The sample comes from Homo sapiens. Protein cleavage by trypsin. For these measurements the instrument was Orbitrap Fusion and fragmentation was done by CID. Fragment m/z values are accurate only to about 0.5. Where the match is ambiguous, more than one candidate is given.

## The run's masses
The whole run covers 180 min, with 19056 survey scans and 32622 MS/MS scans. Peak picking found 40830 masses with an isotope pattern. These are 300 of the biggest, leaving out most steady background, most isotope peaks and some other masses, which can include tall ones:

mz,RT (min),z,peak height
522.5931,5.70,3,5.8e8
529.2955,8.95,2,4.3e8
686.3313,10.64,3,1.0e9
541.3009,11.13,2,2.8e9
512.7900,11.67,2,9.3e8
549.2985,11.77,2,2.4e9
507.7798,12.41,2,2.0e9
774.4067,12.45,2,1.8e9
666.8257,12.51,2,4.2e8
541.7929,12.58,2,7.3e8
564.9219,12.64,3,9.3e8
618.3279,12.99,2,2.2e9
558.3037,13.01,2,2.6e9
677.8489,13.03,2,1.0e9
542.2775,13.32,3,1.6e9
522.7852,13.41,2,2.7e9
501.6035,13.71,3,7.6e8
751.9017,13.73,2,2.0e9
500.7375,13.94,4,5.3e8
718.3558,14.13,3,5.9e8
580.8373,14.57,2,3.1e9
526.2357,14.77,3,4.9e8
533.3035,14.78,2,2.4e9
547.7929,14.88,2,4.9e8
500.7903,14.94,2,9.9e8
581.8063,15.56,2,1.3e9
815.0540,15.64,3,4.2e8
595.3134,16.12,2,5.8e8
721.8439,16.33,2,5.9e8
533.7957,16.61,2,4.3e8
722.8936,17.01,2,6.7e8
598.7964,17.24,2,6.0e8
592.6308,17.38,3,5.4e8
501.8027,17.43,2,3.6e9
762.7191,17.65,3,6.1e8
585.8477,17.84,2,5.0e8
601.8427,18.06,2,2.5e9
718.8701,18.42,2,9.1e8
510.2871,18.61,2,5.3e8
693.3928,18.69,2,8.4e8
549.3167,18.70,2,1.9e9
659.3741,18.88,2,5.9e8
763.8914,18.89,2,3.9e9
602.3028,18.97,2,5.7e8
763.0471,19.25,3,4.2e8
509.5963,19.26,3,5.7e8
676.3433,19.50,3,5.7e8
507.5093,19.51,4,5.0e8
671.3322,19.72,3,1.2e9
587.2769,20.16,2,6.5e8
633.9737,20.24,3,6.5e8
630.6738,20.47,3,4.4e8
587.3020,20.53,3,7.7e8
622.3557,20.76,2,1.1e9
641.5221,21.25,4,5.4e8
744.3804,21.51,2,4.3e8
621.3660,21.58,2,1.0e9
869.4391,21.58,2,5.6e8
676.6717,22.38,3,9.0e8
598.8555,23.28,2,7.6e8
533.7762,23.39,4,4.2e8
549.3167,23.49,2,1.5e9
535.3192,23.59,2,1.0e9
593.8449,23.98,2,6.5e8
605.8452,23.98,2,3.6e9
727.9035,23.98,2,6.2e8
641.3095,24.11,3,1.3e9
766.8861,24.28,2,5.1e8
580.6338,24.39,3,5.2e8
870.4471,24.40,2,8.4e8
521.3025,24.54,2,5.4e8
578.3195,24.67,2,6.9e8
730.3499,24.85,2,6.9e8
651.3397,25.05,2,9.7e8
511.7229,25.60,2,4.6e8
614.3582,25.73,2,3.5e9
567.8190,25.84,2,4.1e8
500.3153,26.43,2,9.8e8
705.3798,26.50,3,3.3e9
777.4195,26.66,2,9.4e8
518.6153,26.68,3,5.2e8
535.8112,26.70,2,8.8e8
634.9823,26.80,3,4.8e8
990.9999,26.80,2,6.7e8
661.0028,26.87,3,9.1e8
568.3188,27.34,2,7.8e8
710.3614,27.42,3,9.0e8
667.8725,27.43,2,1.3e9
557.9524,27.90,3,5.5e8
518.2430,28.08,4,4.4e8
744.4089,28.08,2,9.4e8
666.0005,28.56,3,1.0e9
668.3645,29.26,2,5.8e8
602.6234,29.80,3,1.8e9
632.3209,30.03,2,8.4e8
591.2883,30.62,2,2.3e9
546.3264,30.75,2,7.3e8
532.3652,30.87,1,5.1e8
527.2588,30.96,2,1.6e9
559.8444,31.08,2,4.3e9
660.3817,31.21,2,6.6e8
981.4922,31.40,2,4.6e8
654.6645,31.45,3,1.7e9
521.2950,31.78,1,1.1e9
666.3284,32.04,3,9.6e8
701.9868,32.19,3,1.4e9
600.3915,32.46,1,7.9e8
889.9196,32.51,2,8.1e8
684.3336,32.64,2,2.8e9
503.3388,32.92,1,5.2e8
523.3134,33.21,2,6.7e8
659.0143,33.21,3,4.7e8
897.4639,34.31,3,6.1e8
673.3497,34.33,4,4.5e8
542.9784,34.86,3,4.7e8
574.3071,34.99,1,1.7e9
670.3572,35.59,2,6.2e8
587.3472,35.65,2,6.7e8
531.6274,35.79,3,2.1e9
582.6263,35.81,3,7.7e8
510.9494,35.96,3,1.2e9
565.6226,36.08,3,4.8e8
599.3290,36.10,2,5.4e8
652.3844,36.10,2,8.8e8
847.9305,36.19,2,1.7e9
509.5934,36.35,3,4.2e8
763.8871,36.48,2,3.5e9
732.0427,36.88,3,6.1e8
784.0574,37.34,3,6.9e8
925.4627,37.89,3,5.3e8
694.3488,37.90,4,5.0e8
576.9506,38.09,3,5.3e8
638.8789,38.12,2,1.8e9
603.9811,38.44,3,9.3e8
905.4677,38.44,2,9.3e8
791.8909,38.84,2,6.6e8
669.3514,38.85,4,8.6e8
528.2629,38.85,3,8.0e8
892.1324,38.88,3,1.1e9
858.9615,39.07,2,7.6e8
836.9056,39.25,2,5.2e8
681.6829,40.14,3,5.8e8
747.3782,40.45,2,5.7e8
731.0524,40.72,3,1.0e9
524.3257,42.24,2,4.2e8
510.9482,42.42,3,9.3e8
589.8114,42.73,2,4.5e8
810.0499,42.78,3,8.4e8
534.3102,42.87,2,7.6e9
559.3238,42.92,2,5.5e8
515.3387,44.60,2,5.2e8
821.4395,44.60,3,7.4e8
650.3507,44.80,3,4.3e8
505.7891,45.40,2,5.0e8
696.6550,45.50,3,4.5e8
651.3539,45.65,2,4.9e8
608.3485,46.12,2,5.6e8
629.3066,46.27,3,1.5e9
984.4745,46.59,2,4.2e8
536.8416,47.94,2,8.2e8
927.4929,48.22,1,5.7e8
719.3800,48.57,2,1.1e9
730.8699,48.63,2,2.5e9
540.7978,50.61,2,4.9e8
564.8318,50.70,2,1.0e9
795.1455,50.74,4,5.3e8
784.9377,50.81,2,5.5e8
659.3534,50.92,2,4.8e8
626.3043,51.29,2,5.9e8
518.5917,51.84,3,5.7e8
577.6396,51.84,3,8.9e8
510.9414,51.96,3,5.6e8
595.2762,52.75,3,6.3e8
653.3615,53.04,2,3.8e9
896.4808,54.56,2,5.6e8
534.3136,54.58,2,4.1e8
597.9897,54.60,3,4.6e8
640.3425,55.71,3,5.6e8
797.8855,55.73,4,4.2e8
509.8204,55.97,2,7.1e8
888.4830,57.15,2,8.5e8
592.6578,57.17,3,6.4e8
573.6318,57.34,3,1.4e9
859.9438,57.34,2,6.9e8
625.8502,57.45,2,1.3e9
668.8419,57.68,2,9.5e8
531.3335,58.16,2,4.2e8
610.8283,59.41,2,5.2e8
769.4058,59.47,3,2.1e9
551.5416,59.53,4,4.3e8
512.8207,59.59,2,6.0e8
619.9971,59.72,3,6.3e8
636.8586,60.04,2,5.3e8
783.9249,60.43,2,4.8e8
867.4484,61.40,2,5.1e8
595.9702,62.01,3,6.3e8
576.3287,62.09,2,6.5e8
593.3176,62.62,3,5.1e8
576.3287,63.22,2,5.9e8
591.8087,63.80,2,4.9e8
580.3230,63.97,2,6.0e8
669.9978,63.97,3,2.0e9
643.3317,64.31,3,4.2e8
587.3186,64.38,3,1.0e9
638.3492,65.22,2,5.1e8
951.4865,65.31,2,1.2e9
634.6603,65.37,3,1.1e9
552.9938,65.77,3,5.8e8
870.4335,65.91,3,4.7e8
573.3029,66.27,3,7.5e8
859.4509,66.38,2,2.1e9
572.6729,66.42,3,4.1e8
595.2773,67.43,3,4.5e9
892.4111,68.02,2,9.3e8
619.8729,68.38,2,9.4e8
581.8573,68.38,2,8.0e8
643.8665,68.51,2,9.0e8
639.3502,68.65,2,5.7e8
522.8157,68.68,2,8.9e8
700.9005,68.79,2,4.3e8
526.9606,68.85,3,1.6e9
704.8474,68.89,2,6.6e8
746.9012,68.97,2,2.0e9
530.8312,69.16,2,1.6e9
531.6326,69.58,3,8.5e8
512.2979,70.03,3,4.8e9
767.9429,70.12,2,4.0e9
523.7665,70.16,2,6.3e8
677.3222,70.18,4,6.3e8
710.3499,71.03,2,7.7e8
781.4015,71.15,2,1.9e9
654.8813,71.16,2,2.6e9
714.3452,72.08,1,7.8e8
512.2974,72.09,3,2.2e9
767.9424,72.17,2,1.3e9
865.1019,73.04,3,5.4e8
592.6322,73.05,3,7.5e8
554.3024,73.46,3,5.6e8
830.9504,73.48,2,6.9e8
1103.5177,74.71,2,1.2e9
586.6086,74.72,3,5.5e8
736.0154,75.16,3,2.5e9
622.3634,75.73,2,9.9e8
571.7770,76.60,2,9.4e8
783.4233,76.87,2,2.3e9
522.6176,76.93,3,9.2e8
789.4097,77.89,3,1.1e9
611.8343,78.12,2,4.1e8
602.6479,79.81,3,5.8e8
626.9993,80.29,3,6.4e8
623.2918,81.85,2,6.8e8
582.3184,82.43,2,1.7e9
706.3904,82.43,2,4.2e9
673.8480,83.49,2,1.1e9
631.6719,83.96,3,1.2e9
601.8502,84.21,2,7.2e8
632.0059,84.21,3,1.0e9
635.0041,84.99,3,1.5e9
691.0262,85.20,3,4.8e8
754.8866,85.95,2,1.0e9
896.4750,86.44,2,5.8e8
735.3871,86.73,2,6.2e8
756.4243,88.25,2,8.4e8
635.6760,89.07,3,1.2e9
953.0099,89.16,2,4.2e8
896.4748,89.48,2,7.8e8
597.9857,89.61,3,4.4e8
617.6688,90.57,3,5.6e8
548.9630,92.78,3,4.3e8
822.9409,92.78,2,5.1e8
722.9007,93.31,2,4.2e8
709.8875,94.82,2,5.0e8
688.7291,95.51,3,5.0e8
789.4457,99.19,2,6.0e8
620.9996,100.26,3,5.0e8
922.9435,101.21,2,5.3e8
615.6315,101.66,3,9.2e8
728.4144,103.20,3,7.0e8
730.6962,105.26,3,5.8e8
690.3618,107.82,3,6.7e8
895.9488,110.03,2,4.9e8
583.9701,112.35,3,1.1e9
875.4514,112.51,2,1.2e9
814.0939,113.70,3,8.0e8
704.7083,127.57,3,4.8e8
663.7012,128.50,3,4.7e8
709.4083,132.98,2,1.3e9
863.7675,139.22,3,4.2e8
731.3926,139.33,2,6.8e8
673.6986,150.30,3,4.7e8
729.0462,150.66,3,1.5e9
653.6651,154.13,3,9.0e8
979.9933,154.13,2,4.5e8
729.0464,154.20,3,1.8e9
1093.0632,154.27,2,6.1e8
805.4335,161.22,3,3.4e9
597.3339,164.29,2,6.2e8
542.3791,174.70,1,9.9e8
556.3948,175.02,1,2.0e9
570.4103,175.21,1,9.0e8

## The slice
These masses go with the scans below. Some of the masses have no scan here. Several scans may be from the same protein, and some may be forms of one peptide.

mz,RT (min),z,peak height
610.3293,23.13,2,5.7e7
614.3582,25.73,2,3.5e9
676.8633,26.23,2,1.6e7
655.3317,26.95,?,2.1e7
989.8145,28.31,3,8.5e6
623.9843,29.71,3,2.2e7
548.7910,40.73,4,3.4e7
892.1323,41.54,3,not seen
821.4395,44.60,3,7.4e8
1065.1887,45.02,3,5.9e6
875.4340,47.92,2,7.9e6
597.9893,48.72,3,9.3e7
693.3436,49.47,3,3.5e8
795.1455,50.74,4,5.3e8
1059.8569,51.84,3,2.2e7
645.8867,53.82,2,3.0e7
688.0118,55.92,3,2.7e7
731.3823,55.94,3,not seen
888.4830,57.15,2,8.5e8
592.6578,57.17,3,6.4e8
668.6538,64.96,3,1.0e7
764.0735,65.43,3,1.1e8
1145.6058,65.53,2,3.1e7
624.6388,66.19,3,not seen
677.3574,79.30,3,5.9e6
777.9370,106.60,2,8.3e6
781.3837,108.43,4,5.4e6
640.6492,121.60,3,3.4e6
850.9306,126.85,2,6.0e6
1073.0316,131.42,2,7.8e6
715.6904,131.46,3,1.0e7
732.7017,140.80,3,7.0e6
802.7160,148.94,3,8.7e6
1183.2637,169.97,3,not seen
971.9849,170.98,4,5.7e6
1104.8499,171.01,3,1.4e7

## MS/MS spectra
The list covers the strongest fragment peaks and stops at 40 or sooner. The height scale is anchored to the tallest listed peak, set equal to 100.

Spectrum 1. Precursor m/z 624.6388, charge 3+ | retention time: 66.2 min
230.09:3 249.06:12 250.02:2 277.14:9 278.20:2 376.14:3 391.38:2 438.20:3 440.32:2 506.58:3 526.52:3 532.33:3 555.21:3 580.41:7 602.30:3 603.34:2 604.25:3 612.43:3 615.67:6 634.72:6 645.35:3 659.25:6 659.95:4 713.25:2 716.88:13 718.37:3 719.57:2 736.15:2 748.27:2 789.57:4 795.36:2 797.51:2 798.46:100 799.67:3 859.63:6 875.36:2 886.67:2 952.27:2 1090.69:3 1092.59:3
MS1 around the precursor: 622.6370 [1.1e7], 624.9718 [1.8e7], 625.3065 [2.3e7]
Best match: YIYDSAFHPDTGEK[TMT6plex] (confidence 0.99)
Protein: Sideroflexin-1 (SFXN1, Q9H9B4)
Annotation:
a(2)	249.06
b(2)	277.14
y(1)	376.14
b(3)	440.32
b(4)	555.21
y(8)^2+	580.41
y(4)-18	645.35
y(10)^2+	659.25
b(6)	713.25
y(11)^2+	716.88
y(12)^2+	798.46
y(6)	875.36

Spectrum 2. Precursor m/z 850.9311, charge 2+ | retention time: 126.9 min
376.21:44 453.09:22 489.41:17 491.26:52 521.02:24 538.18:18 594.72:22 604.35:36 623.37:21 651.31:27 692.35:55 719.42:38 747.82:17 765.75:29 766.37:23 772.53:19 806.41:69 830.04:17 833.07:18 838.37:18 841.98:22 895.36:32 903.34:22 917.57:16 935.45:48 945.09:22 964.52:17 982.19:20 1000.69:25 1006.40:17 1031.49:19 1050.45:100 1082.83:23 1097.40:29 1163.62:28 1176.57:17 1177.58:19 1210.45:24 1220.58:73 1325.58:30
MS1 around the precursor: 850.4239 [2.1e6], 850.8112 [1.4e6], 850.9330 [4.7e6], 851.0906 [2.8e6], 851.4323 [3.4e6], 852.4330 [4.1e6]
Best match: LGFYGLDESDLDK[TMT6plex] (confidence 0.99)
Protein: 2-oxoglutarate dehydrogenase complex component E1 (OGDH, Q02218)
Annotation:
y(1)	376.21
y(2)	491.26
b(5)	538.18
y(3)	604.35
b(6)	651.31
y(10)^2+	692.35
y(4)	719.42
y(11)^2+	765.75
b(7)	766.37
y(5)	806.41
precursor-18^2+	841.98
b(8)	895.36
y(6)	935.45
y(7)	1050.45
b(10)	1097.40
y(8)	1163.62
b(11)	1210.45
y(9)	1220.58
b(12)	1325.58

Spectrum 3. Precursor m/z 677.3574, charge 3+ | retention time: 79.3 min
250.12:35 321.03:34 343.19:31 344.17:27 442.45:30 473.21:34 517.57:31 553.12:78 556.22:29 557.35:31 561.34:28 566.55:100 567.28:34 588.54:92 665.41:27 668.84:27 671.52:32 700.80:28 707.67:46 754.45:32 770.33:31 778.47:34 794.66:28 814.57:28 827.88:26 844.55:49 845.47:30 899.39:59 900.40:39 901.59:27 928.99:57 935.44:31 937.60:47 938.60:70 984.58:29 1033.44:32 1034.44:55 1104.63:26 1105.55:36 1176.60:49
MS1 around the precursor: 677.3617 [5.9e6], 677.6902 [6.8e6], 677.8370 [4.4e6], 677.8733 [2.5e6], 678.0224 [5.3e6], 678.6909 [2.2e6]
Best match: [TMT6plex]-EDSLTC[Carbamidomethyl]VAATTFQ[Deamidated]K[TMT6plex] (confidence 0.25); else [TMT6plex]-EDSLTC[Carbamidomethyl]VAATTFQK[TMT6plex] with an M+1 precursor (confidence 0.20); else none of these (confidence 0.55)
The extra dalton could be deamidation or an isotope peak.
Protein: Protein eva-1 homolog C (EVA1C, P58658), if the peptide is right
Annotation for the leading candidate:
b(7)^2+	517.57
b(8)^2+	553.12
b(3)	561.34
precursor-18^3+	671.52
b(12)-18^2+	754.45
b(6)	935.44
b(7)	1034.44
b(8)	1105.55
b(9)	1176.60

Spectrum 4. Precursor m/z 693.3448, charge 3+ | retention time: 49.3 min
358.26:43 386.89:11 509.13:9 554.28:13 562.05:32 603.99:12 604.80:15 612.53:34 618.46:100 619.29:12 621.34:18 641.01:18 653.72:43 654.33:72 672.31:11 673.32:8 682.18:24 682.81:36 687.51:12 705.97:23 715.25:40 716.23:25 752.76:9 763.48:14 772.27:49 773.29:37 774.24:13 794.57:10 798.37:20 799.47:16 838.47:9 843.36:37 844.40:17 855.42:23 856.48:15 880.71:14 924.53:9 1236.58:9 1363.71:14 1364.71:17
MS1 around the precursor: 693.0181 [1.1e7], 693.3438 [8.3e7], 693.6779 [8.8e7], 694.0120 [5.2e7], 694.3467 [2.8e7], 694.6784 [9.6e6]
Best match: [TMT6plex]-GPP[Oxidation]GP[Oxidation]MGPP[Oxidation]GLAGPP[Oxidation]GESGR (confidence 0.15); else [TMT6plex]-GPP[Oxidation]GPM[Oxidation]GPP[Oxidation]GLAGPP[Oxidation]GESGR (confidence 0.15); else none of these (confidence 0.70)
The site of the modification is ambiguous.
Protein: Collagen alpha-1(I) chain (COL1A1, P02452), if the peptide is right
Annotation for the leading candidate:
y(7)^2+	358.26
y(8)^2+	386.89
b(4)	554.28
b(10)^2+	562.05
y(13)^2+	612.53
b(11)^2+	618.46
y(14)^2+	641.01
b(12)^2+	654.33
b(13)^2+	682.81
precursor-18^3+	687.51
y(7)	715.25
y(8)	772.27
b(6)	798.37
y(9)	843.36
y(9) isotope	844.40
b(7)	855.42
b(7) isotope	856.48
b(17)^2+	880.71
b(13)	1363.71

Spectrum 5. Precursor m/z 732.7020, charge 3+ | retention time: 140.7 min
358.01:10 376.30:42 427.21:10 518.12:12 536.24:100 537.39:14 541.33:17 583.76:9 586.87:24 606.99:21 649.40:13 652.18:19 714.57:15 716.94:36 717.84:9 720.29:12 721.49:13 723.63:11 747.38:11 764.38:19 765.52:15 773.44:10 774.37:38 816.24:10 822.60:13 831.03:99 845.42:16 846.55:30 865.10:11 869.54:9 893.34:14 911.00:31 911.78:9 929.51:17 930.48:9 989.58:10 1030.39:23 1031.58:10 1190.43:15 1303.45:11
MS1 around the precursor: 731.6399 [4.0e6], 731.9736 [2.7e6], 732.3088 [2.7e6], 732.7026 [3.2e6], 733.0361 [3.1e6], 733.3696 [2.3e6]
Best match: [TMT6plex]-IDEDNLTC[Carbamidomethyl]LEDLC[Carbamidomethyl]K[TMT6plex] (confidence 0.99)
Protein: Caspase-10 (CASP10, Q92851)
Annotation:
y(1)	376.30
y(2)	536.24
y(2) isotope	537.39
y(7)^2+	583.76
b(8)-18^2+	586.87
y(3)	649.40
b(9)^2+	652.18
b(10)^2+	716.94
y(4)-17	747.38
y(4)	764.38
b(11)^2+	774.37
b(5)	816.24
b(12)^2+	831.03
y(5)	893.34
b(13)^2+	911.00
b(6)	929.51
b(6) isotope	930.48
b(7)	1030.39
b(7) isotope	1031.58
b(8)	1190.43
b(9)	1303.45

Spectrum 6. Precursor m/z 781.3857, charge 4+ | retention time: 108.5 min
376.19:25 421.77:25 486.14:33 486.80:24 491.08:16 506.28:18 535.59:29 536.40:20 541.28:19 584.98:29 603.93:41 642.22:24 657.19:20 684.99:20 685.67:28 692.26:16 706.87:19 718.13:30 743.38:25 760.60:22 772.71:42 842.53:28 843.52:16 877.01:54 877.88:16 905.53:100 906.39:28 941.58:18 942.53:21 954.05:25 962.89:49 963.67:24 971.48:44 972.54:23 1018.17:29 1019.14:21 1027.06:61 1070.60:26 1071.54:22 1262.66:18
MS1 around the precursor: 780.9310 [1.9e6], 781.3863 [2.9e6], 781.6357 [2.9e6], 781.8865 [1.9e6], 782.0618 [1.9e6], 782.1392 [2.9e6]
Best match: [TMT6plex]-ELAAEVEVQDGPNEDGEMFM[Oxidation]RPGK[TMT6plex] (confidence 0.65); else [TMT6plex]-ELAAEVEVQDGPNEDGEM[Oxidation]FMRPGK[TMT6plex] (confidence 0.20)
The site of the modification is ambiguous.
Protein: Cytochrome c1, heme protein, mitochondrial (CYC1, P08574)
Annotation for the leading candidate:
y(1)	376.19
b(6)^2+	421.77
y(13)^3+	584.98
y(14)^3+	603.93
y(16)^3+	684.99
y(10)^2+	706.87
y(17)^3+	718.13
b(5)	743.38
b(6)	842.53
b(6) isotope	843.52
y(13)^2+	877.01
y(14)^2+	905.53
y(15)-18^2+	954.05
y(15)^2+	962.89
b(7)	971.48
b(7) isotope	972.54
y(16)-18^2+	1018.17
y(16)^2+	1027.06
b(8)	1070.60
b(8) isotope	1071.54

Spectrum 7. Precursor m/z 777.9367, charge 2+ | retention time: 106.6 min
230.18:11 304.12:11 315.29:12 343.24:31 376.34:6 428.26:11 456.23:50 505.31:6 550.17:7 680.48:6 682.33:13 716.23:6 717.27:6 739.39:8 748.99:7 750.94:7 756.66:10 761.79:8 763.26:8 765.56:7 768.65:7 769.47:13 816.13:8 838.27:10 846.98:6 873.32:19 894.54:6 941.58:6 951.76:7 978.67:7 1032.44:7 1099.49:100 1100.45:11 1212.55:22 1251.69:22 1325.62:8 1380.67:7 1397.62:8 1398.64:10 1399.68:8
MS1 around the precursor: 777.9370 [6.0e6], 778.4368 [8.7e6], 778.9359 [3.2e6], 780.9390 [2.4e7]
Best match: [TMT6plex]-LIPEGVNGIEER (confidence 0.99)
Protein: Dihydropyrimidinase-related protein 1 (CRMP1, Q14194)
Annotation:
y(2)	304.12
a(1)	315.29
b(1)	343.24
a(2)	428.26
b(2)	456.23
y(10)^2+	550.17
b(4)	682.33
b(5)	739.39
y(8)	873.32
y(10)	1099.49
y(10) isotope	1100.45
y(11)	1212.55
b(10)	1251.69
b(11)	1380.67

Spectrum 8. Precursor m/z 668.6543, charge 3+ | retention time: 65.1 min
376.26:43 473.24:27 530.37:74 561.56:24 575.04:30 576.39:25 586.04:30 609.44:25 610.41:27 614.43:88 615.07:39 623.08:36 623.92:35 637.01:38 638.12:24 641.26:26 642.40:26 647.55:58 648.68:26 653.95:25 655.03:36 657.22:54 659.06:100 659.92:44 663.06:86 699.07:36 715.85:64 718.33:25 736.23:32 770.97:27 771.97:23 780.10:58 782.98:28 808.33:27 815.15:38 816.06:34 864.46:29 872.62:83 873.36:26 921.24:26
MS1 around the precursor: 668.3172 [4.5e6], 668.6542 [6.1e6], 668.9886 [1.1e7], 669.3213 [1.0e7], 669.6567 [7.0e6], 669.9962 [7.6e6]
Best match: YPNAELAWC[Carbamidomethyl]QEEHK[TMT6plex] (confidence 0.99)
Protein: 2-oxoglutarate dehydrogenase complex component E1 (OGDH, Q02218)
Annotation:
y(1)	376.26
b(8)^2+	473.24
y(13)^3+ or y(7)-18^2+	614.43
y(3)	642.40
y(8)^2+	659.06
y(9)^2+	715.85
y(10)-18^2+	770.97
y(10)^2+	780.10
b(13)^2+ or y(11)^2+	815.15
y(12)^2+	872.62
y(13)^2+	921.24

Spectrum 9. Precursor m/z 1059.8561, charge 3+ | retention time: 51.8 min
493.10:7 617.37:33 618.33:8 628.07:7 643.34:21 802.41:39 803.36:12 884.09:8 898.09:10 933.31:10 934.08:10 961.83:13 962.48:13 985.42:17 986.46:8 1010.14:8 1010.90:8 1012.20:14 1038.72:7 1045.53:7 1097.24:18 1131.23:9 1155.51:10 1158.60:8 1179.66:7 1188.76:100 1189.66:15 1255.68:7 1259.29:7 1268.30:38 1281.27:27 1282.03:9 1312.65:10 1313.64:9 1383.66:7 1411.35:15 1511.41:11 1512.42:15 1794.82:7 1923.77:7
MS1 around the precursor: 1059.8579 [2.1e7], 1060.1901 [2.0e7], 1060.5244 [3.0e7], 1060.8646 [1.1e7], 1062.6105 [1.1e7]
Best match: [TMT6plex]-GAP[Oxidation]GDRGEP[Oxidation]GPP[Oxidation]GPAGFAGPP[Oxidation]GADGQP[Oxidation]GAK[TMT6plex] (confidence 0.35); else none of these (confidence 0.65)
Protein: Collagen alpha-1(I) chain (COL1A1, P02452), if the peptide is right
Annotation:
b(8)^2+	493.10
y(4)	617.37
y(4) isotope	618.33
b(5)	643.34
y(6)	802.41
y(6) isotope	803.36
y(26)^3+	884.09
b(17)^2+ or y(18)-18^2+	898.09
b(18)^2+	933.31
b(19)^2+	961.83
b(8)	985.42
b(8) isotope	986.46
y(20)^2+	1012.20
y(9)	1045.53
y(22)^2+	1097.24
b(23)^2+	1131.23
b(10)	1155.51
y(10)	1158.60
b(24)-18^2+	1179.66
b(24)^2+	1188.76
y(11)	1255.68
y(25)-18^2+	1259.29
y(25)^2+	1268.30
b(26)^2+	1281.27
y(12)	1312.65
y(12) isotope	1313.64
y(13)	1383.66
b(17)	1794.82

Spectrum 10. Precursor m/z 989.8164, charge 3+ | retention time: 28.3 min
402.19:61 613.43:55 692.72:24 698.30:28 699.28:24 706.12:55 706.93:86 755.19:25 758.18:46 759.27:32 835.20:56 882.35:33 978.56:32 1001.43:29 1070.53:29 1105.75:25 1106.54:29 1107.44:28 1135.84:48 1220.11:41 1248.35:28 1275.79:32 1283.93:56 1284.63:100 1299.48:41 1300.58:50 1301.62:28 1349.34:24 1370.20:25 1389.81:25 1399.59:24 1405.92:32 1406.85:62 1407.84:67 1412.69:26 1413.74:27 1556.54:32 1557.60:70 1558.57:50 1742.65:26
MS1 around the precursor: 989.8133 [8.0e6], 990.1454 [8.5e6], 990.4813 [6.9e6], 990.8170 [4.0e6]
Best match: [TMT6plex]-GDAGPAGP[Oxidation]K[TMT6plex]GEP[Oxidation]GSP[Oxidation]GENGAP[Oxidation]GQMGPR (confidence 0.30); else none of these (confidence 0.70)
Protein: Collagen alpha-1(I) chain (COL1A1, P02452), if the peptide is right
Annotation:
b(2)	402.19
b(9)^2+	613.43
b(6)	698.30
b(7)	755.19
y(7)	758.18
b(14)^2+	835.20
b(15)-18^2+	882.35
b(20)^2+	1105.75
y(21)^2+	1135.84
y(24)^2+	1248.35
y(25)^2+	1283.93
y(13)	1299.48
y(16)	1556.54
y(18)	1742.65

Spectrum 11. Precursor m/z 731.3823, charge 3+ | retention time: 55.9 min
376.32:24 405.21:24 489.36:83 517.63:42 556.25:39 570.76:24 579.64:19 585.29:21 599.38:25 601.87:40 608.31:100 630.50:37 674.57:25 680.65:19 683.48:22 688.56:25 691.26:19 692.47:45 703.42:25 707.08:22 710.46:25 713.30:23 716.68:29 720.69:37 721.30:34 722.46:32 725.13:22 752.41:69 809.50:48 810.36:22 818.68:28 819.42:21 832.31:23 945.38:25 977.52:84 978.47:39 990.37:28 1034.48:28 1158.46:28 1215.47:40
Best match: [TMT6plex]-SGDR[Deamidated]GETGPAGPAGPVGPVGAR (confidence 0.90)
Protein: Collagen alpha-1(I) chain (COL1A1, P02452)
Annotation:
y(9)^2+	405.21
y(11)^2+ or b(3)	489.36
y(12)^2+	517.63
y(6)	556.25
b(10)^2+	579.64
b(11)-18^2+	599.38
y(14)^2+	601.87
b(11)^2+	608.31
y(15)^2+	630.50
y(16)^2+	680.65
b(13)-18^2+	683.48
b(13)^2+	692.47
b(5)	703.42
b(14)^2+	720.69
y(8)	752.41
y(9)	809.50
y(9) isotope	810.36
b(16)^2+	818.68
b(6)	832.31
b(19)^2+	945.38
y(11)	977.52
y(11) isotope	978.47
b(8)	990.37
y(12)	1034.48
b(10)	1158.46
b(11)	1215.47

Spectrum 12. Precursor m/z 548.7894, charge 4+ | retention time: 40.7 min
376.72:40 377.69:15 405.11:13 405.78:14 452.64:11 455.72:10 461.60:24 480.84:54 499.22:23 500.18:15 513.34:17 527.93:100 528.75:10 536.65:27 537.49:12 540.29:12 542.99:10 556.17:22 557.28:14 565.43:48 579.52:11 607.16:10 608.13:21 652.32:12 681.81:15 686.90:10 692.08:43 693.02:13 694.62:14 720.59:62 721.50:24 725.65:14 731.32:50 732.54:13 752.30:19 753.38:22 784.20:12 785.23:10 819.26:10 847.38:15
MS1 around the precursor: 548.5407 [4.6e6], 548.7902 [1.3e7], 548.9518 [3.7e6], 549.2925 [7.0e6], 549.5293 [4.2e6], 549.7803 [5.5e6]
Best match: [TMT6plex]-SGDR[Deamidated]GETGPAGPAGPVGPVGAR (confidence 0.20); else [TMT6plex]-SGDRGETGPAGPAGPVGPVGAR with an M+1 precursor (confidence 0.15); else none of these (confidence 0.65)
Protein: Collagen alpha-1(I) chain (COL1A1, P02452), if the peptide is right
Annotation for the leading candidate:
y(8)^2+	376.72
y(5)	499.22
y(6)	556.17
b(11)^2+	608.13
b(13)^2+	692.08
b(14)^2+	720.59
y(8)	752.30
b(17)^2+	847.38

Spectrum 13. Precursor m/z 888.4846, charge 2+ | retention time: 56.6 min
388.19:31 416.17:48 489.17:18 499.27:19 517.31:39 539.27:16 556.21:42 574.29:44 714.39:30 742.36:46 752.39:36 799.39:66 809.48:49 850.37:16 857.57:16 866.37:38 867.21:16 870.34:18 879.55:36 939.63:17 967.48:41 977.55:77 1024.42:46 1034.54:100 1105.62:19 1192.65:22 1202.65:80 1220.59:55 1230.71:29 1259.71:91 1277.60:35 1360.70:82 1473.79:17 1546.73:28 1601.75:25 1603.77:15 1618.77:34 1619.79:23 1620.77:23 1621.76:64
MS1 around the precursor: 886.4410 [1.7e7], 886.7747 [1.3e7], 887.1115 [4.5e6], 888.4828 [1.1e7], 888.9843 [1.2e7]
Compared with scan 11, this peptide measures about 416.17 Da lighter. Shared peaks include scan 11's y(6), y(8), y(9), y(11) and y(12). Moved by the same mass: that scan's b(6) to 416.17 (b(2) here), b(8) to 574.29 (b(4) here), b(10) to 742.36 (b(6) here), b(11) to 799.39 (b(7) here).
Best match: [TMT6plex]-GETGPAGPAGPVGPVGAR (confidence 0.99)
Protein: Collagen alpha-1(I) chain (COL1A1, P02452)
Annotation:
a(2)	388.19
b(2)	416.17
a(3) or y(11)^2+	489.17
y(5) or b(3)-18	499.27
b(3)	517.31
y(6)-17	539.27
y(6)	556.21
b(4)	574.29
a(6)	714.39
b(6)	742.36
y(8)	752.39
b(7)	799.39
y(9)	809.48
precursor-18^2+	879.55
b(9)	967.48
y(11)	977.55
b(10)	1024.42
y(12)	1034.54
y(13)	1105.62
a(12)	1192.65
y(14)	1202.65
b(12)	1220.59
y(15)	1259.71
b(13)	1277.60
y(16)	1360.70
b(15)	1473.79
b(17)	1601.75

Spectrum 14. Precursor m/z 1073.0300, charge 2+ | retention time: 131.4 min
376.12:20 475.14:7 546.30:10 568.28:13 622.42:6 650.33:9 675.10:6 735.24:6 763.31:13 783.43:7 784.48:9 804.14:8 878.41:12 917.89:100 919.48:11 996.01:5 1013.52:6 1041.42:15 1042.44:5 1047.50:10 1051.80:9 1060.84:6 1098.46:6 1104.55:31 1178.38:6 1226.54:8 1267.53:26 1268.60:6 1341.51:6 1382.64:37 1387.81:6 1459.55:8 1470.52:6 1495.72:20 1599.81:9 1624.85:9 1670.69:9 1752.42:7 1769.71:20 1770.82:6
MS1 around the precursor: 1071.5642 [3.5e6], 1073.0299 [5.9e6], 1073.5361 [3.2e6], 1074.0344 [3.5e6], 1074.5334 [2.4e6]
Best match: FYPLEIDYGQDEEAVK[TMT6plex] (confidence 0.99)
Protein: Poly [ADP-ribose] polymerase 1 (PARP1, P09874)
Annotation:
y(1)	376.12
y(3)	546.30
a(5)	622.42
b(5)	650.33
a(6)	735.24
b(6)	763.31
y(12)-18^2+	804.14
b(7)	878.41
y(14)^2+	917.89
y(6)	919.48
a(8)	1013.52
b(8)	1041.42
b(8) isotope	1042.44
y(7)	1047.50
b(9)	1098.46
y(8)	1104.55
b(10)	1226.54
y(9)	1267.53
y(9) isotope	1268.60
b(11)	1341.51
y(10)	1382.64
b(12)	1470.52
y(11)	1495.72
b(13)	1599.81
y(12)	1624.85
b(14)	1670.69
b(15)	1769.71
b(15) isotope	1770.82

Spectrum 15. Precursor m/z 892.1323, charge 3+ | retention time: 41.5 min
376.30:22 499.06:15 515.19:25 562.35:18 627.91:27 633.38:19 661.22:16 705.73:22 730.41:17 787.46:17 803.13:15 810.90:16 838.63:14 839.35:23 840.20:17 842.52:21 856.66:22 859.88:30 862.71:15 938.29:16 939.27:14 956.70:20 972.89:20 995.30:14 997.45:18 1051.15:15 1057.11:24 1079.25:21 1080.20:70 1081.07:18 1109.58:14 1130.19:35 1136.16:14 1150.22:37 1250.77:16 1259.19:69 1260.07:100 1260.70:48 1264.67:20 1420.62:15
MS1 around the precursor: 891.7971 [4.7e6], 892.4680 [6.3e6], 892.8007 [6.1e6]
Best match: no peptide assigned

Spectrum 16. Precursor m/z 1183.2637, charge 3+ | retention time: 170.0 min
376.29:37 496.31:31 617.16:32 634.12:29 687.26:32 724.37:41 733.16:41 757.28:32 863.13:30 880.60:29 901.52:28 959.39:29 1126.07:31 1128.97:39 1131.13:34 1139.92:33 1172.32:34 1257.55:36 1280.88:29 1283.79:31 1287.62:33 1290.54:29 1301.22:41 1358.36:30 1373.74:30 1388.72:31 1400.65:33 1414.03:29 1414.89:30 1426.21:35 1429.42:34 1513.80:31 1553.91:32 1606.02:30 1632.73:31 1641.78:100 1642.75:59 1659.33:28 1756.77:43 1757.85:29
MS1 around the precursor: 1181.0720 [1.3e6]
Best match: [TMT6plex]-GAVDDDVAEADIISTVEFN[Deamidated]HSGELLATGDK[TMT6plex] (confidence 0.60); else [TMT6plex]-GAVDDDVAEADIISTVEFNHSGELLATGDK[TMT6plex] with an M+1 precursor (confidence 0.10); else none of these (confidence 0.30)
The extra dalton could be deamidation or an isotope peak.
Protein: Serine/threonine-protein phosphatase 2A 55 kDa regulatory subunit B alpha isoform (PPP2R2A, P63151), if the peptide is right
Annotation for the leading candidate:
y(1)	376.29
b(5)	687.26
b(7)	901.52
y(19)^2+	1131.13
b(11)	1287.62
b(24)^2+	1358.36
y(24)^2+	1373.74
b(12)	1400.65
b(25)^2+	1414.89
b(13)	1513.80

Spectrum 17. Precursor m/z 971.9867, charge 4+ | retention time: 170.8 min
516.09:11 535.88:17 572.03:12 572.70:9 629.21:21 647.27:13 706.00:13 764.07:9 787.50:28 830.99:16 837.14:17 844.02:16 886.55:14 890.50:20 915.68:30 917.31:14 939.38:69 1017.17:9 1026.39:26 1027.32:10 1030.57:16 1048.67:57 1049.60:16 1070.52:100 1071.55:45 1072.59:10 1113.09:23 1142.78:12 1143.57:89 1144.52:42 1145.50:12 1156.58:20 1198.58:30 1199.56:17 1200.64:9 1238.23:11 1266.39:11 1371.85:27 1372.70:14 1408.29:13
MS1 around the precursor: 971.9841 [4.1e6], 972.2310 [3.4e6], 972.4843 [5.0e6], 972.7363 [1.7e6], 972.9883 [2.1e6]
Best match: [TMT6plex]-EGSLGDELLPLGYSEPEQQEGASAGAPSPTLELASR (confidence 0.90)
Protein: BTB/POZ domain-containing protein KCTD12 (KCTD12, Q96CX2)
Annotation:
y(10)^2+	535.88
y(8)	886.55
b(7)	917.31
b(8)	1030.57
y(21)^2+	1048.67
y(10)	1070.52
y(10) isotope	1071.55
y(22)^2+	1113.09
b(9)	1143.57
b(9) isotope	1144.52
y(23)^2+	1156.58
y(12)	1198.58
y(12) isotope	1199.56
y(24)^2+	1238.23
y(25)^2+	1266.39
y(27)^2+	1371.85
b(26)^2+	1408.29

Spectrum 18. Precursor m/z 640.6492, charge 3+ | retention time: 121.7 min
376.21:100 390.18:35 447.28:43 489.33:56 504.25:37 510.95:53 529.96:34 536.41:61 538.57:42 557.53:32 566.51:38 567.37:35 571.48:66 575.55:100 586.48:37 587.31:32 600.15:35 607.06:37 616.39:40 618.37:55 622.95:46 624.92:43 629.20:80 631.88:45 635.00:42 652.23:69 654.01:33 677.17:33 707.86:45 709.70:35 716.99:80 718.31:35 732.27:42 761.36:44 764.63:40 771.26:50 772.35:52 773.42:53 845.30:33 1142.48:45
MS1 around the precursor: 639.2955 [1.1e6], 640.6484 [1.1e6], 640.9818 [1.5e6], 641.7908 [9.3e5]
Best match: ELDQWVEQLNEC[Carbamidomethyl]K[TMT6plex] (confidence 0.99)
Protein: Serine/threonine-protein phosphatase 2A catalytic subunit beta isoform (PPP2CB, P62714)
Annotation:
y(1)	376.21
y(6)^2+	510.95
y(2)	536.41
b(9)^2+	571.48
y(7)^2+	575.55
y(8)^2+	624.92
y(9)^2+	718.31
b(6)	771.26

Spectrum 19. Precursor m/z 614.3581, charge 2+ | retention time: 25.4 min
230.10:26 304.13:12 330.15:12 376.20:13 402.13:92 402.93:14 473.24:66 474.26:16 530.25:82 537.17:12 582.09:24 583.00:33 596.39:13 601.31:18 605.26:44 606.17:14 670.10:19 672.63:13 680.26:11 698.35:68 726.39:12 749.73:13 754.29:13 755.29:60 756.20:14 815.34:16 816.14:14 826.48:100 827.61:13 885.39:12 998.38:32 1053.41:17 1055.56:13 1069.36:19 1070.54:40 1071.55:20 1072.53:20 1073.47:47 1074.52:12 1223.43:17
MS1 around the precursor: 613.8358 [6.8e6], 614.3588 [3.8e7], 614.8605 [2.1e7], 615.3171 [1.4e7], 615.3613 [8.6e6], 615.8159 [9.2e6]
Best match: [TMT6plex]-GDAGPAGPK[TMT6plex] (confidence 0.99)
Protein: Collagen alpha-1(I) chain (COL1A1, P02452)
Annotation:
y(1)	376.20
b(2)	402.13
y(2)	473.24
y(2) isotope	474.26
y(3)	530.25
y(4)	601.31
precursor-18^2+	605.26
b(6)-18	680.26
y(5)	698.35
y(6) or b(7)	755.29
y(7)	826.48
y(7) isotope	827.61

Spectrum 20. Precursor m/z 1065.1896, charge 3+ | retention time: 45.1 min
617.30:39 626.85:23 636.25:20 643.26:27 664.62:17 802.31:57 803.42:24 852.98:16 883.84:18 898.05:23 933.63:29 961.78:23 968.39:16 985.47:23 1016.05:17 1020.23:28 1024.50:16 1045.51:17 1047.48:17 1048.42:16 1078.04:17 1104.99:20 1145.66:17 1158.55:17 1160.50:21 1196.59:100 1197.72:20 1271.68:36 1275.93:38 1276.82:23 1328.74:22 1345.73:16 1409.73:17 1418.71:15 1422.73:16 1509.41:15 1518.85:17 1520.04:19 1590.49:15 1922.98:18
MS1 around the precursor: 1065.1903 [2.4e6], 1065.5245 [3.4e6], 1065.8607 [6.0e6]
Best match: [TMT6plex]-GAP[Oxidation]GDRGEP[Oxidation]GPP[Oxidation]GPAGFAGP[Oxidation]P[Oxidation]GADGQP[Oxidation]GAK[TMT6plex] (confidence 0.65); else none of these (confidence 0.35)
Protein: Collagen alpha-1(I) chain (COL1A1, P02452), if the peptide is right
Annotation:
y(4)	617.30
b(11)^2+	626.85
y(11)^2+	636.25
b(5)	643.26
y(6) or y(15)^2+	802.31
b(17)^2+	898.05
b(18)^2+	933.63
b(19)^2+	961.78
b(8)-17	968.39
b(8)	985.47
y(20)^2+	1020.23
y(9)	1045.51
y(22)^2+	1104.99
y(10)	1158.55
y(23)-18^2+	1160.50
b(24)^2+	1196.59
y(11)	1271.68
y(25)^2+	1275.93
y(12)	1328.74
b(27)^2+	1345.73
b(29)^2+ or y(28)-18^2+	1409.73
y(28)^2+	1418.71
b(13)	1422.73
b(19)	1922.98

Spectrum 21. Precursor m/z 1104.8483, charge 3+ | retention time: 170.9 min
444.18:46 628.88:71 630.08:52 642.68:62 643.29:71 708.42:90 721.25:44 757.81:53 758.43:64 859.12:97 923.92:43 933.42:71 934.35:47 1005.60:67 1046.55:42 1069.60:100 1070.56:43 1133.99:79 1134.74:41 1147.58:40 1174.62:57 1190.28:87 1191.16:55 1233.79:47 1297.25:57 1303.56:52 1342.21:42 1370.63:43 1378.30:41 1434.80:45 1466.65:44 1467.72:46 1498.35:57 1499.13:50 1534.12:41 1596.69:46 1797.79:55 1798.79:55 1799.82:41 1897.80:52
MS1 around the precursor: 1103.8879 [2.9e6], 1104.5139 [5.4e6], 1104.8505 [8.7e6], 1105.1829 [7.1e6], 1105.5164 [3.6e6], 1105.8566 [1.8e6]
Best match: none found

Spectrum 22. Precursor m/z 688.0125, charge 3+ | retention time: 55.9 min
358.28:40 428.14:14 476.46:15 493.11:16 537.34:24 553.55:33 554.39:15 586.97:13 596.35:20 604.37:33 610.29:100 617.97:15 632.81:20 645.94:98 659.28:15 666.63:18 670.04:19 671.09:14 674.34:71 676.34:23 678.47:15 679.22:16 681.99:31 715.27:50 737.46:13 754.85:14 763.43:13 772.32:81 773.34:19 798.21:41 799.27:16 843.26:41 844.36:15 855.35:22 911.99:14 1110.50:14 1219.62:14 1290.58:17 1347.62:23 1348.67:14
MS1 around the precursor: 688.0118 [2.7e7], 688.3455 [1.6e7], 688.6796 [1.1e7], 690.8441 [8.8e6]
Best match: [TMT6plex]-GPP[Oxidation]GP[Oxidation]MGPPGLAGPP[Oxidation]GESGR (confidence 0.20); else [TMT6plex]-GPP[Oxidation]GPM[Oxidation]GPPGLAGPP[Oxidation]GESGR (confidence 0.15); else none of these (confidence 0.65)
The site of the modification is ambiguous.
Protein: Collagen alpha-1(I) chain (COL1A1, P02452), if the peptide is right
Annotation for the leading candidate:
y(7)^2+	358.28
b(7)^2+	428.14
b(10)^2+	553.55
y(13)^2+	604.37
b(11)^2+	610.29
y(14)^2+	632.81
b(12)^2+	645.94
b(13)^2+	674.34
precursor-18^3+	681.99
y(7)	715.27
y(16)^2+	754.85
y(8)	772.32
y(8) isotope	773.34
b(6)	798.21
b(6) isotope	799.27
y(9)	843.26
y(9) isotope	844.36
b(7)	855.35
y(12)	1110.50
b(11)	1219.62
b(12)	1290.58
b(13)	1347.62
b(13) isotope	1348.67

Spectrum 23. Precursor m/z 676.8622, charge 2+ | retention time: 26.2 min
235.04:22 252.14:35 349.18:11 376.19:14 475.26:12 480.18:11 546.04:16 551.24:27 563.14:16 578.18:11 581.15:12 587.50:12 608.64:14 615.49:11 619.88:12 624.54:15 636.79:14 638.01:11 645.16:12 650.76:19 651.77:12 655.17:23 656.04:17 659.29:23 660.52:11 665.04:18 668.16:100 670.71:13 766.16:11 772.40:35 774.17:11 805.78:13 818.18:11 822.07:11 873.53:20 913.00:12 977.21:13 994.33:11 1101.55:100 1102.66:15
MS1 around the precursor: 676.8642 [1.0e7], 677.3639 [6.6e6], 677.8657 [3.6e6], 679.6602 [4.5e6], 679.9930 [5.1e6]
Best match: NHPMTPEAVK[TMT6plex] (confidence 0.99)
Protein: Peroxisomal multifunctional enzyme type 2 (HSD17B4, P51659)
Annotation:
b(2)-17	235.04
b(2)	252.14
b(3)	349.18
y(1)	376.19
y(2)	475.26
b(4)	480.18
y(8)^2+	551.24
b(5)-18	563.14
b(5)	581.15
y(9)^2+	619.88
precursor-18^2+	668.16
y(5)	772.40
y(6)	873.53
b(9)	977.21
y(8)	1101.55
y(8) isotope	1102.66

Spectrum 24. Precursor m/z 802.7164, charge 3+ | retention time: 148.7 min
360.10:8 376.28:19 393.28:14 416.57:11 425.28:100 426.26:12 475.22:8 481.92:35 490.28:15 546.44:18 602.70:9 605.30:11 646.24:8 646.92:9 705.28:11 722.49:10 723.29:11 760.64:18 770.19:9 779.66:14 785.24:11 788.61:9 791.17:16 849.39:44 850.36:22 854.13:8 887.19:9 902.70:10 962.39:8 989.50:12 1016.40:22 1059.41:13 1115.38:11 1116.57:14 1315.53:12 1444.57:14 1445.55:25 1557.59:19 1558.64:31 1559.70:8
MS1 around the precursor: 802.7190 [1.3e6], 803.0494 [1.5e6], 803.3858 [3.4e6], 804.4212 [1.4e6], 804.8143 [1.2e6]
Best match: EYFGGFGEVESIELPM[Oxidation]DNK[TMT6plex] (confidence 0.75); else EYFGGFGEVESIELP[Oxidation]MDNK[TMT6plex] (confidence 0.20)
The site of the modification is ambiguous.
Protein: Heterogeneous nuclear ribonucleoprotein D0 (HNRNPD, Q14103)
Annotation for the leading candidate:
y(1)	376.28
y(5)^2+	425.28
y(6)^2+	481.92
y(2)	490.28
y(7)^2+	546.44
y(8)^2+	602.70
y(3)	605.30
y(9)^2+	646.24
b(13)^2+	723.29
y(11)^2+	760.64
b(14)^2+	779.66
y(5)	849.39
y(5) isotope	850.36
b(8)	887.19
y(6)	962.39
b(18)^2+	1016.40
b(10)	1115.38
b(12)	1315.53
b(13)	1444.57
b(14)	1557.59

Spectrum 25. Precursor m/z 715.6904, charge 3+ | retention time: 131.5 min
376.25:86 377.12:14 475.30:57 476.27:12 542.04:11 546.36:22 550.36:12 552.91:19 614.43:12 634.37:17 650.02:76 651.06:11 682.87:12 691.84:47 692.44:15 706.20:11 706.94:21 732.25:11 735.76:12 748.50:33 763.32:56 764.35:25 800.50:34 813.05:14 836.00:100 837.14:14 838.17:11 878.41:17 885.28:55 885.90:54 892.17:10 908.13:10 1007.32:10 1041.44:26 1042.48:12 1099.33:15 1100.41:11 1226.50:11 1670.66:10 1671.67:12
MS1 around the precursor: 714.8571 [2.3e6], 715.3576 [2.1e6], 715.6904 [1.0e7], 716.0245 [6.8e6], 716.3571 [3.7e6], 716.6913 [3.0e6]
Same neutral mass as scan 14, in a different charge state and at about the same time. The peaks in common include that scan's b(6), b(7), b(8), b(10), b(14), y(1) and y(3).
Best match: FYPLEIDYGQDEEAVK[TMT6plex] (confidence 0.99)
Protein: Poly [ADP-ribose] polymerase 1 (PARP1, P09874)
Annotation:
y(1)	376.25
y(1) isotope	377.12
y(2)	475.30
y(2) isotope	476.27
y(3)	546.36
y(8)^2+	552.91
y(9)^2+	634.37
y(10)-18^2+	682.87
y(10)^2+	691.84
b(12)^2+	735.76
y(11)^2+	748.50
b(6)	763.32
b(6) isotope	764.35
b(13)^2+	800.50
y(12)^2+	813.05
b(14)^2+	836.00
b(7)	878.41
b(15)^2+	885.28
b(8)	1041.44
b(8) isotope	1042.48
b(10)	1226.50
b(14)	1670.66
b(14) isotope	1671.67

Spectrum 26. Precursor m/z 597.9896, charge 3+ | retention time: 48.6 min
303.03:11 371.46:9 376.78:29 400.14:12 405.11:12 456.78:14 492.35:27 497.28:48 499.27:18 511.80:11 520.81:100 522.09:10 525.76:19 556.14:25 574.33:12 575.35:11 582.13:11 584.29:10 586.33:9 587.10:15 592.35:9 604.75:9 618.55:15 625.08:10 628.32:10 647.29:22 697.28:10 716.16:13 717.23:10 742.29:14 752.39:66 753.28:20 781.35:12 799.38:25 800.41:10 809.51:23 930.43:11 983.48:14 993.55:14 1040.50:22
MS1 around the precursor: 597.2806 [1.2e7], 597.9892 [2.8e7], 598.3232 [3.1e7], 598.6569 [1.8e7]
Against scan 13, the neutral mass is about 15.99 Da heavier. The peaks in common include that scan's b(4), b(6), b(7) and y(8). Moved by the same mass: that scan's b(9) to 983.48, b(10) to 1040.50, y(11) to 993.55.
Best match: [TMT6plex]-GETGPAGP[Oxidation]AGPVGPVGAR (confidence 0.75); else none of these (confidence 0.25)
Protein: Collagen alpha-1(I) chain (COL1A1, P02452), if the peptide is right
Annotation:
y(3)	303.03
y(8)^2+	376.78
y(9)^2+	405.11
b(9)^2+	492.35
y(11)^2+	497.28
y(5)	499.27
b(10)-18^2+	511.80
b(10)^2+	520.81
y(12)^2+	525.76
b(4)	574.33
b(13)^2+	647.29
b(6)	742.29
y(8)	752.39
b(7)-18	781.35
b(7)	799.38
b(7) isotope	800.41
y(9) or b(17)^2+	809.51
b(9)	983.48
y(11)	993.55
b(10)	1040.50

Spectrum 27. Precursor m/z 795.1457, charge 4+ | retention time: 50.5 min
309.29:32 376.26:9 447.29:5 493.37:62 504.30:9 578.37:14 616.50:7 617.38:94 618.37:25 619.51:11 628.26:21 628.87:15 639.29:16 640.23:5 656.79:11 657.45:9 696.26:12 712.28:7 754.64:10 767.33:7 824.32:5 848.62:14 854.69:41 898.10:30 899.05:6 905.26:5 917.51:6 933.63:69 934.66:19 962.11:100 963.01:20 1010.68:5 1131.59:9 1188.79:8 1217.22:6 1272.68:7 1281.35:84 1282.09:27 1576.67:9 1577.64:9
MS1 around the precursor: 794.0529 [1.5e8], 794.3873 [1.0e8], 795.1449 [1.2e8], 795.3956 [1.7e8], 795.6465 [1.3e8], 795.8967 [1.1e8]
Best match: [TMT6plex]-GAP[Oxidation]GDRGEP[Oxidation]GPP[Oxidation]GPAGFAGPP[Oxidation]GADGQP[Oxidation]GAK[TMT6plex] (confidence 0.35); else none of these (confidence 0.65)
Protein: Collagen alpha-1(I) chain (COL1A1, P02452), if the peptide is right
Annotation:
y(4)^2+	309.29
y(1)	376.26
y(2)	447.29
b(8)^2+	493.37
y(3)	504.30
b(10)^2+	578.37
y(4)	617.38
y(4) isotope	618.37
y(11)^2+	628.26
y(12)^2+	656.79
b(13)^2+	712.28
b(16)^2+	824.32
b(17)^2+ or y(18)-18^2+	898.10
y(7)	917.51
b(18)^2+	933.63
b(19)^2+	962.11
b(20)^2+	1010.68
b(24)^2+	1188.79
b(25)^2+	1217.22
b(26)^2+	1281.35

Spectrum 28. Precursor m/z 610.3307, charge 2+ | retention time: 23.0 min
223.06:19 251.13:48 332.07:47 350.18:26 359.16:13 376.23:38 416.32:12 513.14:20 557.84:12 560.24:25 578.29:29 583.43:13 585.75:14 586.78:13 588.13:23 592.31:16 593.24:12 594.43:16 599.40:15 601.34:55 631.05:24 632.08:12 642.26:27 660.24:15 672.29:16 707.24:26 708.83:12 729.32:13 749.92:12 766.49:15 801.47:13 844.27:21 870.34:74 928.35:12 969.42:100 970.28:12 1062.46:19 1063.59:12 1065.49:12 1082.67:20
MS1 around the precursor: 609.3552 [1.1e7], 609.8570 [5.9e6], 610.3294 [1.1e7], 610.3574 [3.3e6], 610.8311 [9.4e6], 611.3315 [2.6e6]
Best match: HLVYESDK[TMT6plex] (confidence 0.99)
Protein: Reticulocalbin-1 (RCN1, Q15293)
Annotation:
a(2)	223.06
b(2)	251.13
b(3)-18	332.07
b(3)	350.18
y(1)-17	359.16
y(1)	376.23
b(4)	513.14
y(3)-18	560.24
y(3)	578.29
precursor-18^2+	601.34
b(5)	642.26
y(4)	707.24
b(6)	729.32
b(7)	844.27
y(5)	870.34
y(6)	969.42
y(6) isotope	970.28
y(7)-17	1065.49
y(7)	1082.67

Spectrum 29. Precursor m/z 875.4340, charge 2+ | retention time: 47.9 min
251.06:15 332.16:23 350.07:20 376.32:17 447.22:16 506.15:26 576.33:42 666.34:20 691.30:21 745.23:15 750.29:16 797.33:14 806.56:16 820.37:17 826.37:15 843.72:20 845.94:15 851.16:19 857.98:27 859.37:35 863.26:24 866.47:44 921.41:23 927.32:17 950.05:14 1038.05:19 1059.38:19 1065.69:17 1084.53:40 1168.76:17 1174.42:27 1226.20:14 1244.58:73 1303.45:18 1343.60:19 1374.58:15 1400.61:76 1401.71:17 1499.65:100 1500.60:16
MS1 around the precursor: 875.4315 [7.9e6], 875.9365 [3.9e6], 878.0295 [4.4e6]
Best match: HLVGVC[Carbamidomethyl]YTEDEAK[TMT6plex] (confidence 0.99)
Protein: Cytochrome c1, heme protein, mitochondrial (CYC1, P08574)
Annotation:
b(2)	251.06
b(3)-18	332.16
b(3)	350.07
y(1)	376.32
y(2)	447.22
b(5)	506.15
y(3)	576.33
b(6)	666.34
y(4)	691.30
y(11)^2+	750.29
y(5)	820.37
precursor-18^2+	866.47
y(6)	921.41
b(9)	1059.38
y(7)	1084.53
b(10)	1174.42
y(8)	1244.58
b(11)	1303.45
y(9)	1343.60
b(12)	1374.58
y(10)	1400.61
y(10) isotope	1401.71
y(11)	1499.65
y(11) isotope	1500.60

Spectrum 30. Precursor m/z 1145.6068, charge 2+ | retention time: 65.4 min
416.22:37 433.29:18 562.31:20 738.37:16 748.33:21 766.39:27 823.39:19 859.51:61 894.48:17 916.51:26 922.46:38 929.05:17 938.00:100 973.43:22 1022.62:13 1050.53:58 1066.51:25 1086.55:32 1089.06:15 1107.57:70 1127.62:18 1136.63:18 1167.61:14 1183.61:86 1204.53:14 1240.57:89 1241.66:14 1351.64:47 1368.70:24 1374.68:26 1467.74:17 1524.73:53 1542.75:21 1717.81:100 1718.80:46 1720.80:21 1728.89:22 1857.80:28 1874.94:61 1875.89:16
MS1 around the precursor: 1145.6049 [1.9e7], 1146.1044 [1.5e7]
Best match: [TMT6plex]-GEPGPVGVQGPP[Oxidation]GPAGEEGK[TMT6plex] (confidence 0.90)
Protein: Collagen alpha-1(I) chain (COL1A1, P02452)
Annotation:
b(2)	416.22
y(2)	433.29
y(3)	562.31
a(6)	738.37
y(5) or b(6)-18	748.33
b(6)	766.39
b(7)	823.39
a(8)	894.48
y(7)	916.51
b(8)	922.46
y(18)-18^2+	929.05
y(18)^2+	938.00
y(8)	973.43
a(9)	1022.62
b(9)	1050.53
y(9)	1086.55
b(10)	1107.57
precursor-18^2+	1136.63
y(10)	1183.61
b(11)	1204.53
y(11)	1240.57
y(11) isotope	1241.66
y(12)-17	1351.64
y(12)	1368.70
b(13)	1374.68
y(13)	1467.74
y(14)	1524.73
b(15)	1542.75
y(16)	1720.80
b(17)	1728.89
b(18)	1857.80
y(18)	1874.94
y(18) isotope	1875.89

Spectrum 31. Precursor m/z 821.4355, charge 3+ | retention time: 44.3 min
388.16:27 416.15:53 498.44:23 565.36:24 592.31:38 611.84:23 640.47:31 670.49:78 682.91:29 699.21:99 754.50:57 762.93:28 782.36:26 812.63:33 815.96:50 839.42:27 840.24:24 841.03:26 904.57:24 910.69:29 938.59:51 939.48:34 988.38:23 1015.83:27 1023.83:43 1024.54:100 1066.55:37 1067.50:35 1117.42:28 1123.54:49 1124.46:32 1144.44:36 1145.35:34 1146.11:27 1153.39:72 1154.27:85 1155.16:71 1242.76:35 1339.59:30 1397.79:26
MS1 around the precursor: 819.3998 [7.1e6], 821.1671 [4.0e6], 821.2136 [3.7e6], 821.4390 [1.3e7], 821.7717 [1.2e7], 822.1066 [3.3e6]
Relative to scan 30, this peptide measures about 172.09 Da heavier. The peaks in common include scan 30's b(2). Shifted by that mass, divided by the ion's charge: that scan's b(6) to 938.59 (b(8) here), y(18)^2+ to 1024.54 (y(19)^2+ here).
Best match: [TMT6plex]-GEP[Oxidation]GPVGVQGPP[Oxidation]GPAGEEGK[TMT6plex]R (confidence 0.65); else none of these (confidence 0.35)
Protein: Collagen alpha-1(I) chain (COL1A1, P02452), if the peptide is right
Annotation:
a(2)	388.16
b(2)	416.15
y(9)^2+	565.36
y(11)^2+	670.49
y(12)^2+	699.21
y(13)^2+	762.93
b(6)	782.36
y(14)^2+	812.63
b(7)	839.42
y(15)^2+	841.03
y(6)	904.57
b(8)	938.59
b(8) isotope	939.48
y(19)^2+	1024.54
b(9)	1066.55
b(10)	1123.54
b(10) isotope	1124.46
b(20)^2+	1144.44
y(10)	1242.76
y(11)	1339.59

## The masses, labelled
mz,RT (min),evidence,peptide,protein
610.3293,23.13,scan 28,HLVYESDK[TMT6plex],RCN1
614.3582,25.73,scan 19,[TMT6plex]-GDAGPAGPK[TMT6plex],COL1A1
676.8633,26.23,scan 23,NHPMTPEAVK[TMT6plex],HSD17B4
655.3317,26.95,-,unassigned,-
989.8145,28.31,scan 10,[TMT6plex]-GDAGPAGP[Oxidation]K[TMT6plex]GEP[Oxidation]GSP[Oxidation]GENGAP[Oxidation]GQMGPR (only a guess),"COL1A1, if the peptide is right"
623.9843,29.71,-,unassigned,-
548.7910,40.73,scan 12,[TMT6plex]-SGDR[Deamidated]GETGPAGPAGPVGPVGAR (only a guess),"COL1A1, if the peptide is right"
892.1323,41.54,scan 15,unassigned,-
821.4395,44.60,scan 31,[TMT6plex]-GEP[Oxidation]GPVGVQGPP[Oxidation]GPAGEEGK[TMT6plex]R (uncertain),"COL1A1, if the peptide is right"
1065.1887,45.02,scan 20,[TMT6plex]-GAP[Oxidation]GDRGEP[Oxidation]GPP[Oxidation]GPAGFAGP[Oxidation]P[Oxidation]GADGQP[Oxidation]GAK[TMT6plex] (uncertain),"COL1A1, if the peptide is right"
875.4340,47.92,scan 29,HLVGVC[Carbamidomethyl]YTEDEAK[TMT6plex],CYC1
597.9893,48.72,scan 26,[TMT6plex]-GETGPAGP[Oxidation]AGPVGPVGAR (uncertain),"COL1A1, if the peptide is right"
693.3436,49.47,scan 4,[TMT6plex]-GPP[Oxidation]GP[Oxidation]MGPP[Oxidation]GLAGPP[Oxidation]GESGR (only a guess),"COL1A1, if the peptide is right"
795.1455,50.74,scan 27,[TMT6plex]-GAP[Oxidation]GDRGEP[Oxidation]GPP[Oxidation]GPAGFAGPP[Oxidation]GADGQP[Oxidation]GAK[TMT6plex] (only a guess),"COL1A1, if the peptide is right"
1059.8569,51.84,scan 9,[TMT6plex]-GAP[Oxidation]GDRGEP[Oxidation]GPP[Oxidation]GPAGFAGPP[Oxidation]GADGQP[Oxidation]GAK[TMT6plex] (only a guess),"COL1A1, if the peptide is right"
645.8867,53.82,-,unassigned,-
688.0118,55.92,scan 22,[TMT6plex]-GPP[Oxidation]GP[Oxidation]MGPPGLAGPP[Oxidation]GESGR (only a guess),"COL1A1, if the peptide is right"
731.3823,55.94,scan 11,[TMT6plex]-SGDR[Deamidated]GETGPAGPAGPVGPVGAR,COL1A1
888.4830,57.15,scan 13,[TMT6plex]-GETGPAGPAGPVGPVGAR,COL1A1
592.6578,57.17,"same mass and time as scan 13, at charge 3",[TMT6plex]-GETGPAGPAGPVGPVGAR,COL1A1
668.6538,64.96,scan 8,YPNAELAWC[Carbamidomethyl]QEEHK[TMT6plex],OGDH
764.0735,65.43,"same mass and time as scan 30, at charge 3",[TMT6plex]-GEPGPVGVQGPP[Oxidation]GPAGEEGK[TMT6plex],COL1A1
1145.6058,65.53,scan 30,[TMT6plex]-GEPGPVGVQGPP[Oxidation]GPAGEEGK[TMT6plex],COL1A1
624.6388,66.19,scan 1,YIYDSAFHPDTGEK[TMT6plex],SFXN1
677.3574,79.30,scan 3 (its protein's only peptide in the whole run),[TMT6plex]-EDSLTC[Carbamidomethyl]VAATTFQ[Deamidated]K[TMT6plex] (only a guess),"EVA1C, if the peptide is right (rests on one peptide)"
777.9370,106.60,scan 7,[TMT6plex]-LIPEGVNGIEER,CRMP1
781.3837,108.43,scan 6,[TMT6plex]-ELAAEVEVQDGPNEDGEMFM[Oxidation]RPGK[TMT6plex] (site uncertain),CYC1
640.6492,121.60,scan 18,ELDQWVEQLNEC[Carbamidomethyl]K[TMT6plex],PPP2CB
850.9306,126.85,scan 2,LGFYGLDESDLDK[TMT6plex],OGDH
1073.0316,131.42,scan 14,FYPLEIDYGQDEEAVK[TMT6plex],PARP1
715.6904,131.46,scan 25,FYPLEIDYGQDEEAVK[TMT6plex],PARP1
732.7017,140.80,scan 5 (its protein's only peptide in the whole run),[TMT6plex]-IDEDNLTC[Carbamidomethyl]LEDLC[Carbamidomethyl]K[TMT6plex],CASP10 (rests on one peptide)
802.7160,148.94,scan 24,EYFGGFGEVESIELPM[Oxidation]DNK[TMT6plex] (site uncertain),HNRNPD
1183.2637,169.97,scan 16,[TMT6plex]-GAVDDDVAEADIISTVEFN[Deamidated]HSGELLATGDK[TMT6plex] (uncertain),"PPP2R2A, if the peptide is right"
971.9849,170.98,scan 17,[TMT6plex]-EGSLGDELLPLGYSEPEQQEGASAGAPSPTLELASR,KCTD12
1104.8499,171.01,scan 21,unassigned,-

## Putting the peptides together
- Scans 2 and 8: 2 peptides of 2-oxoglutarate dehydrogenase complex component E1 (OGDH, Q02218). These scans cover residues 172-184 and 948-961 of its 1023 residues.
- Scans 6 and 29: 2 peptides of Cytochrome c1, heme protein, mitochondrial (CYC1, P08574). These scans cover residues 134-170 of its 325 residues.
- Scans 11, 13, 19 and 30: 4 peptides of Collagen alpha-1(I) chain (COL1A1, P02452). These scans cover residues 278-286, 449-468 and 1063-1084 of its 1464 residues. Scans 4, 9, 10, 12, 20, 22, 26, 27 and 31 may belong here too.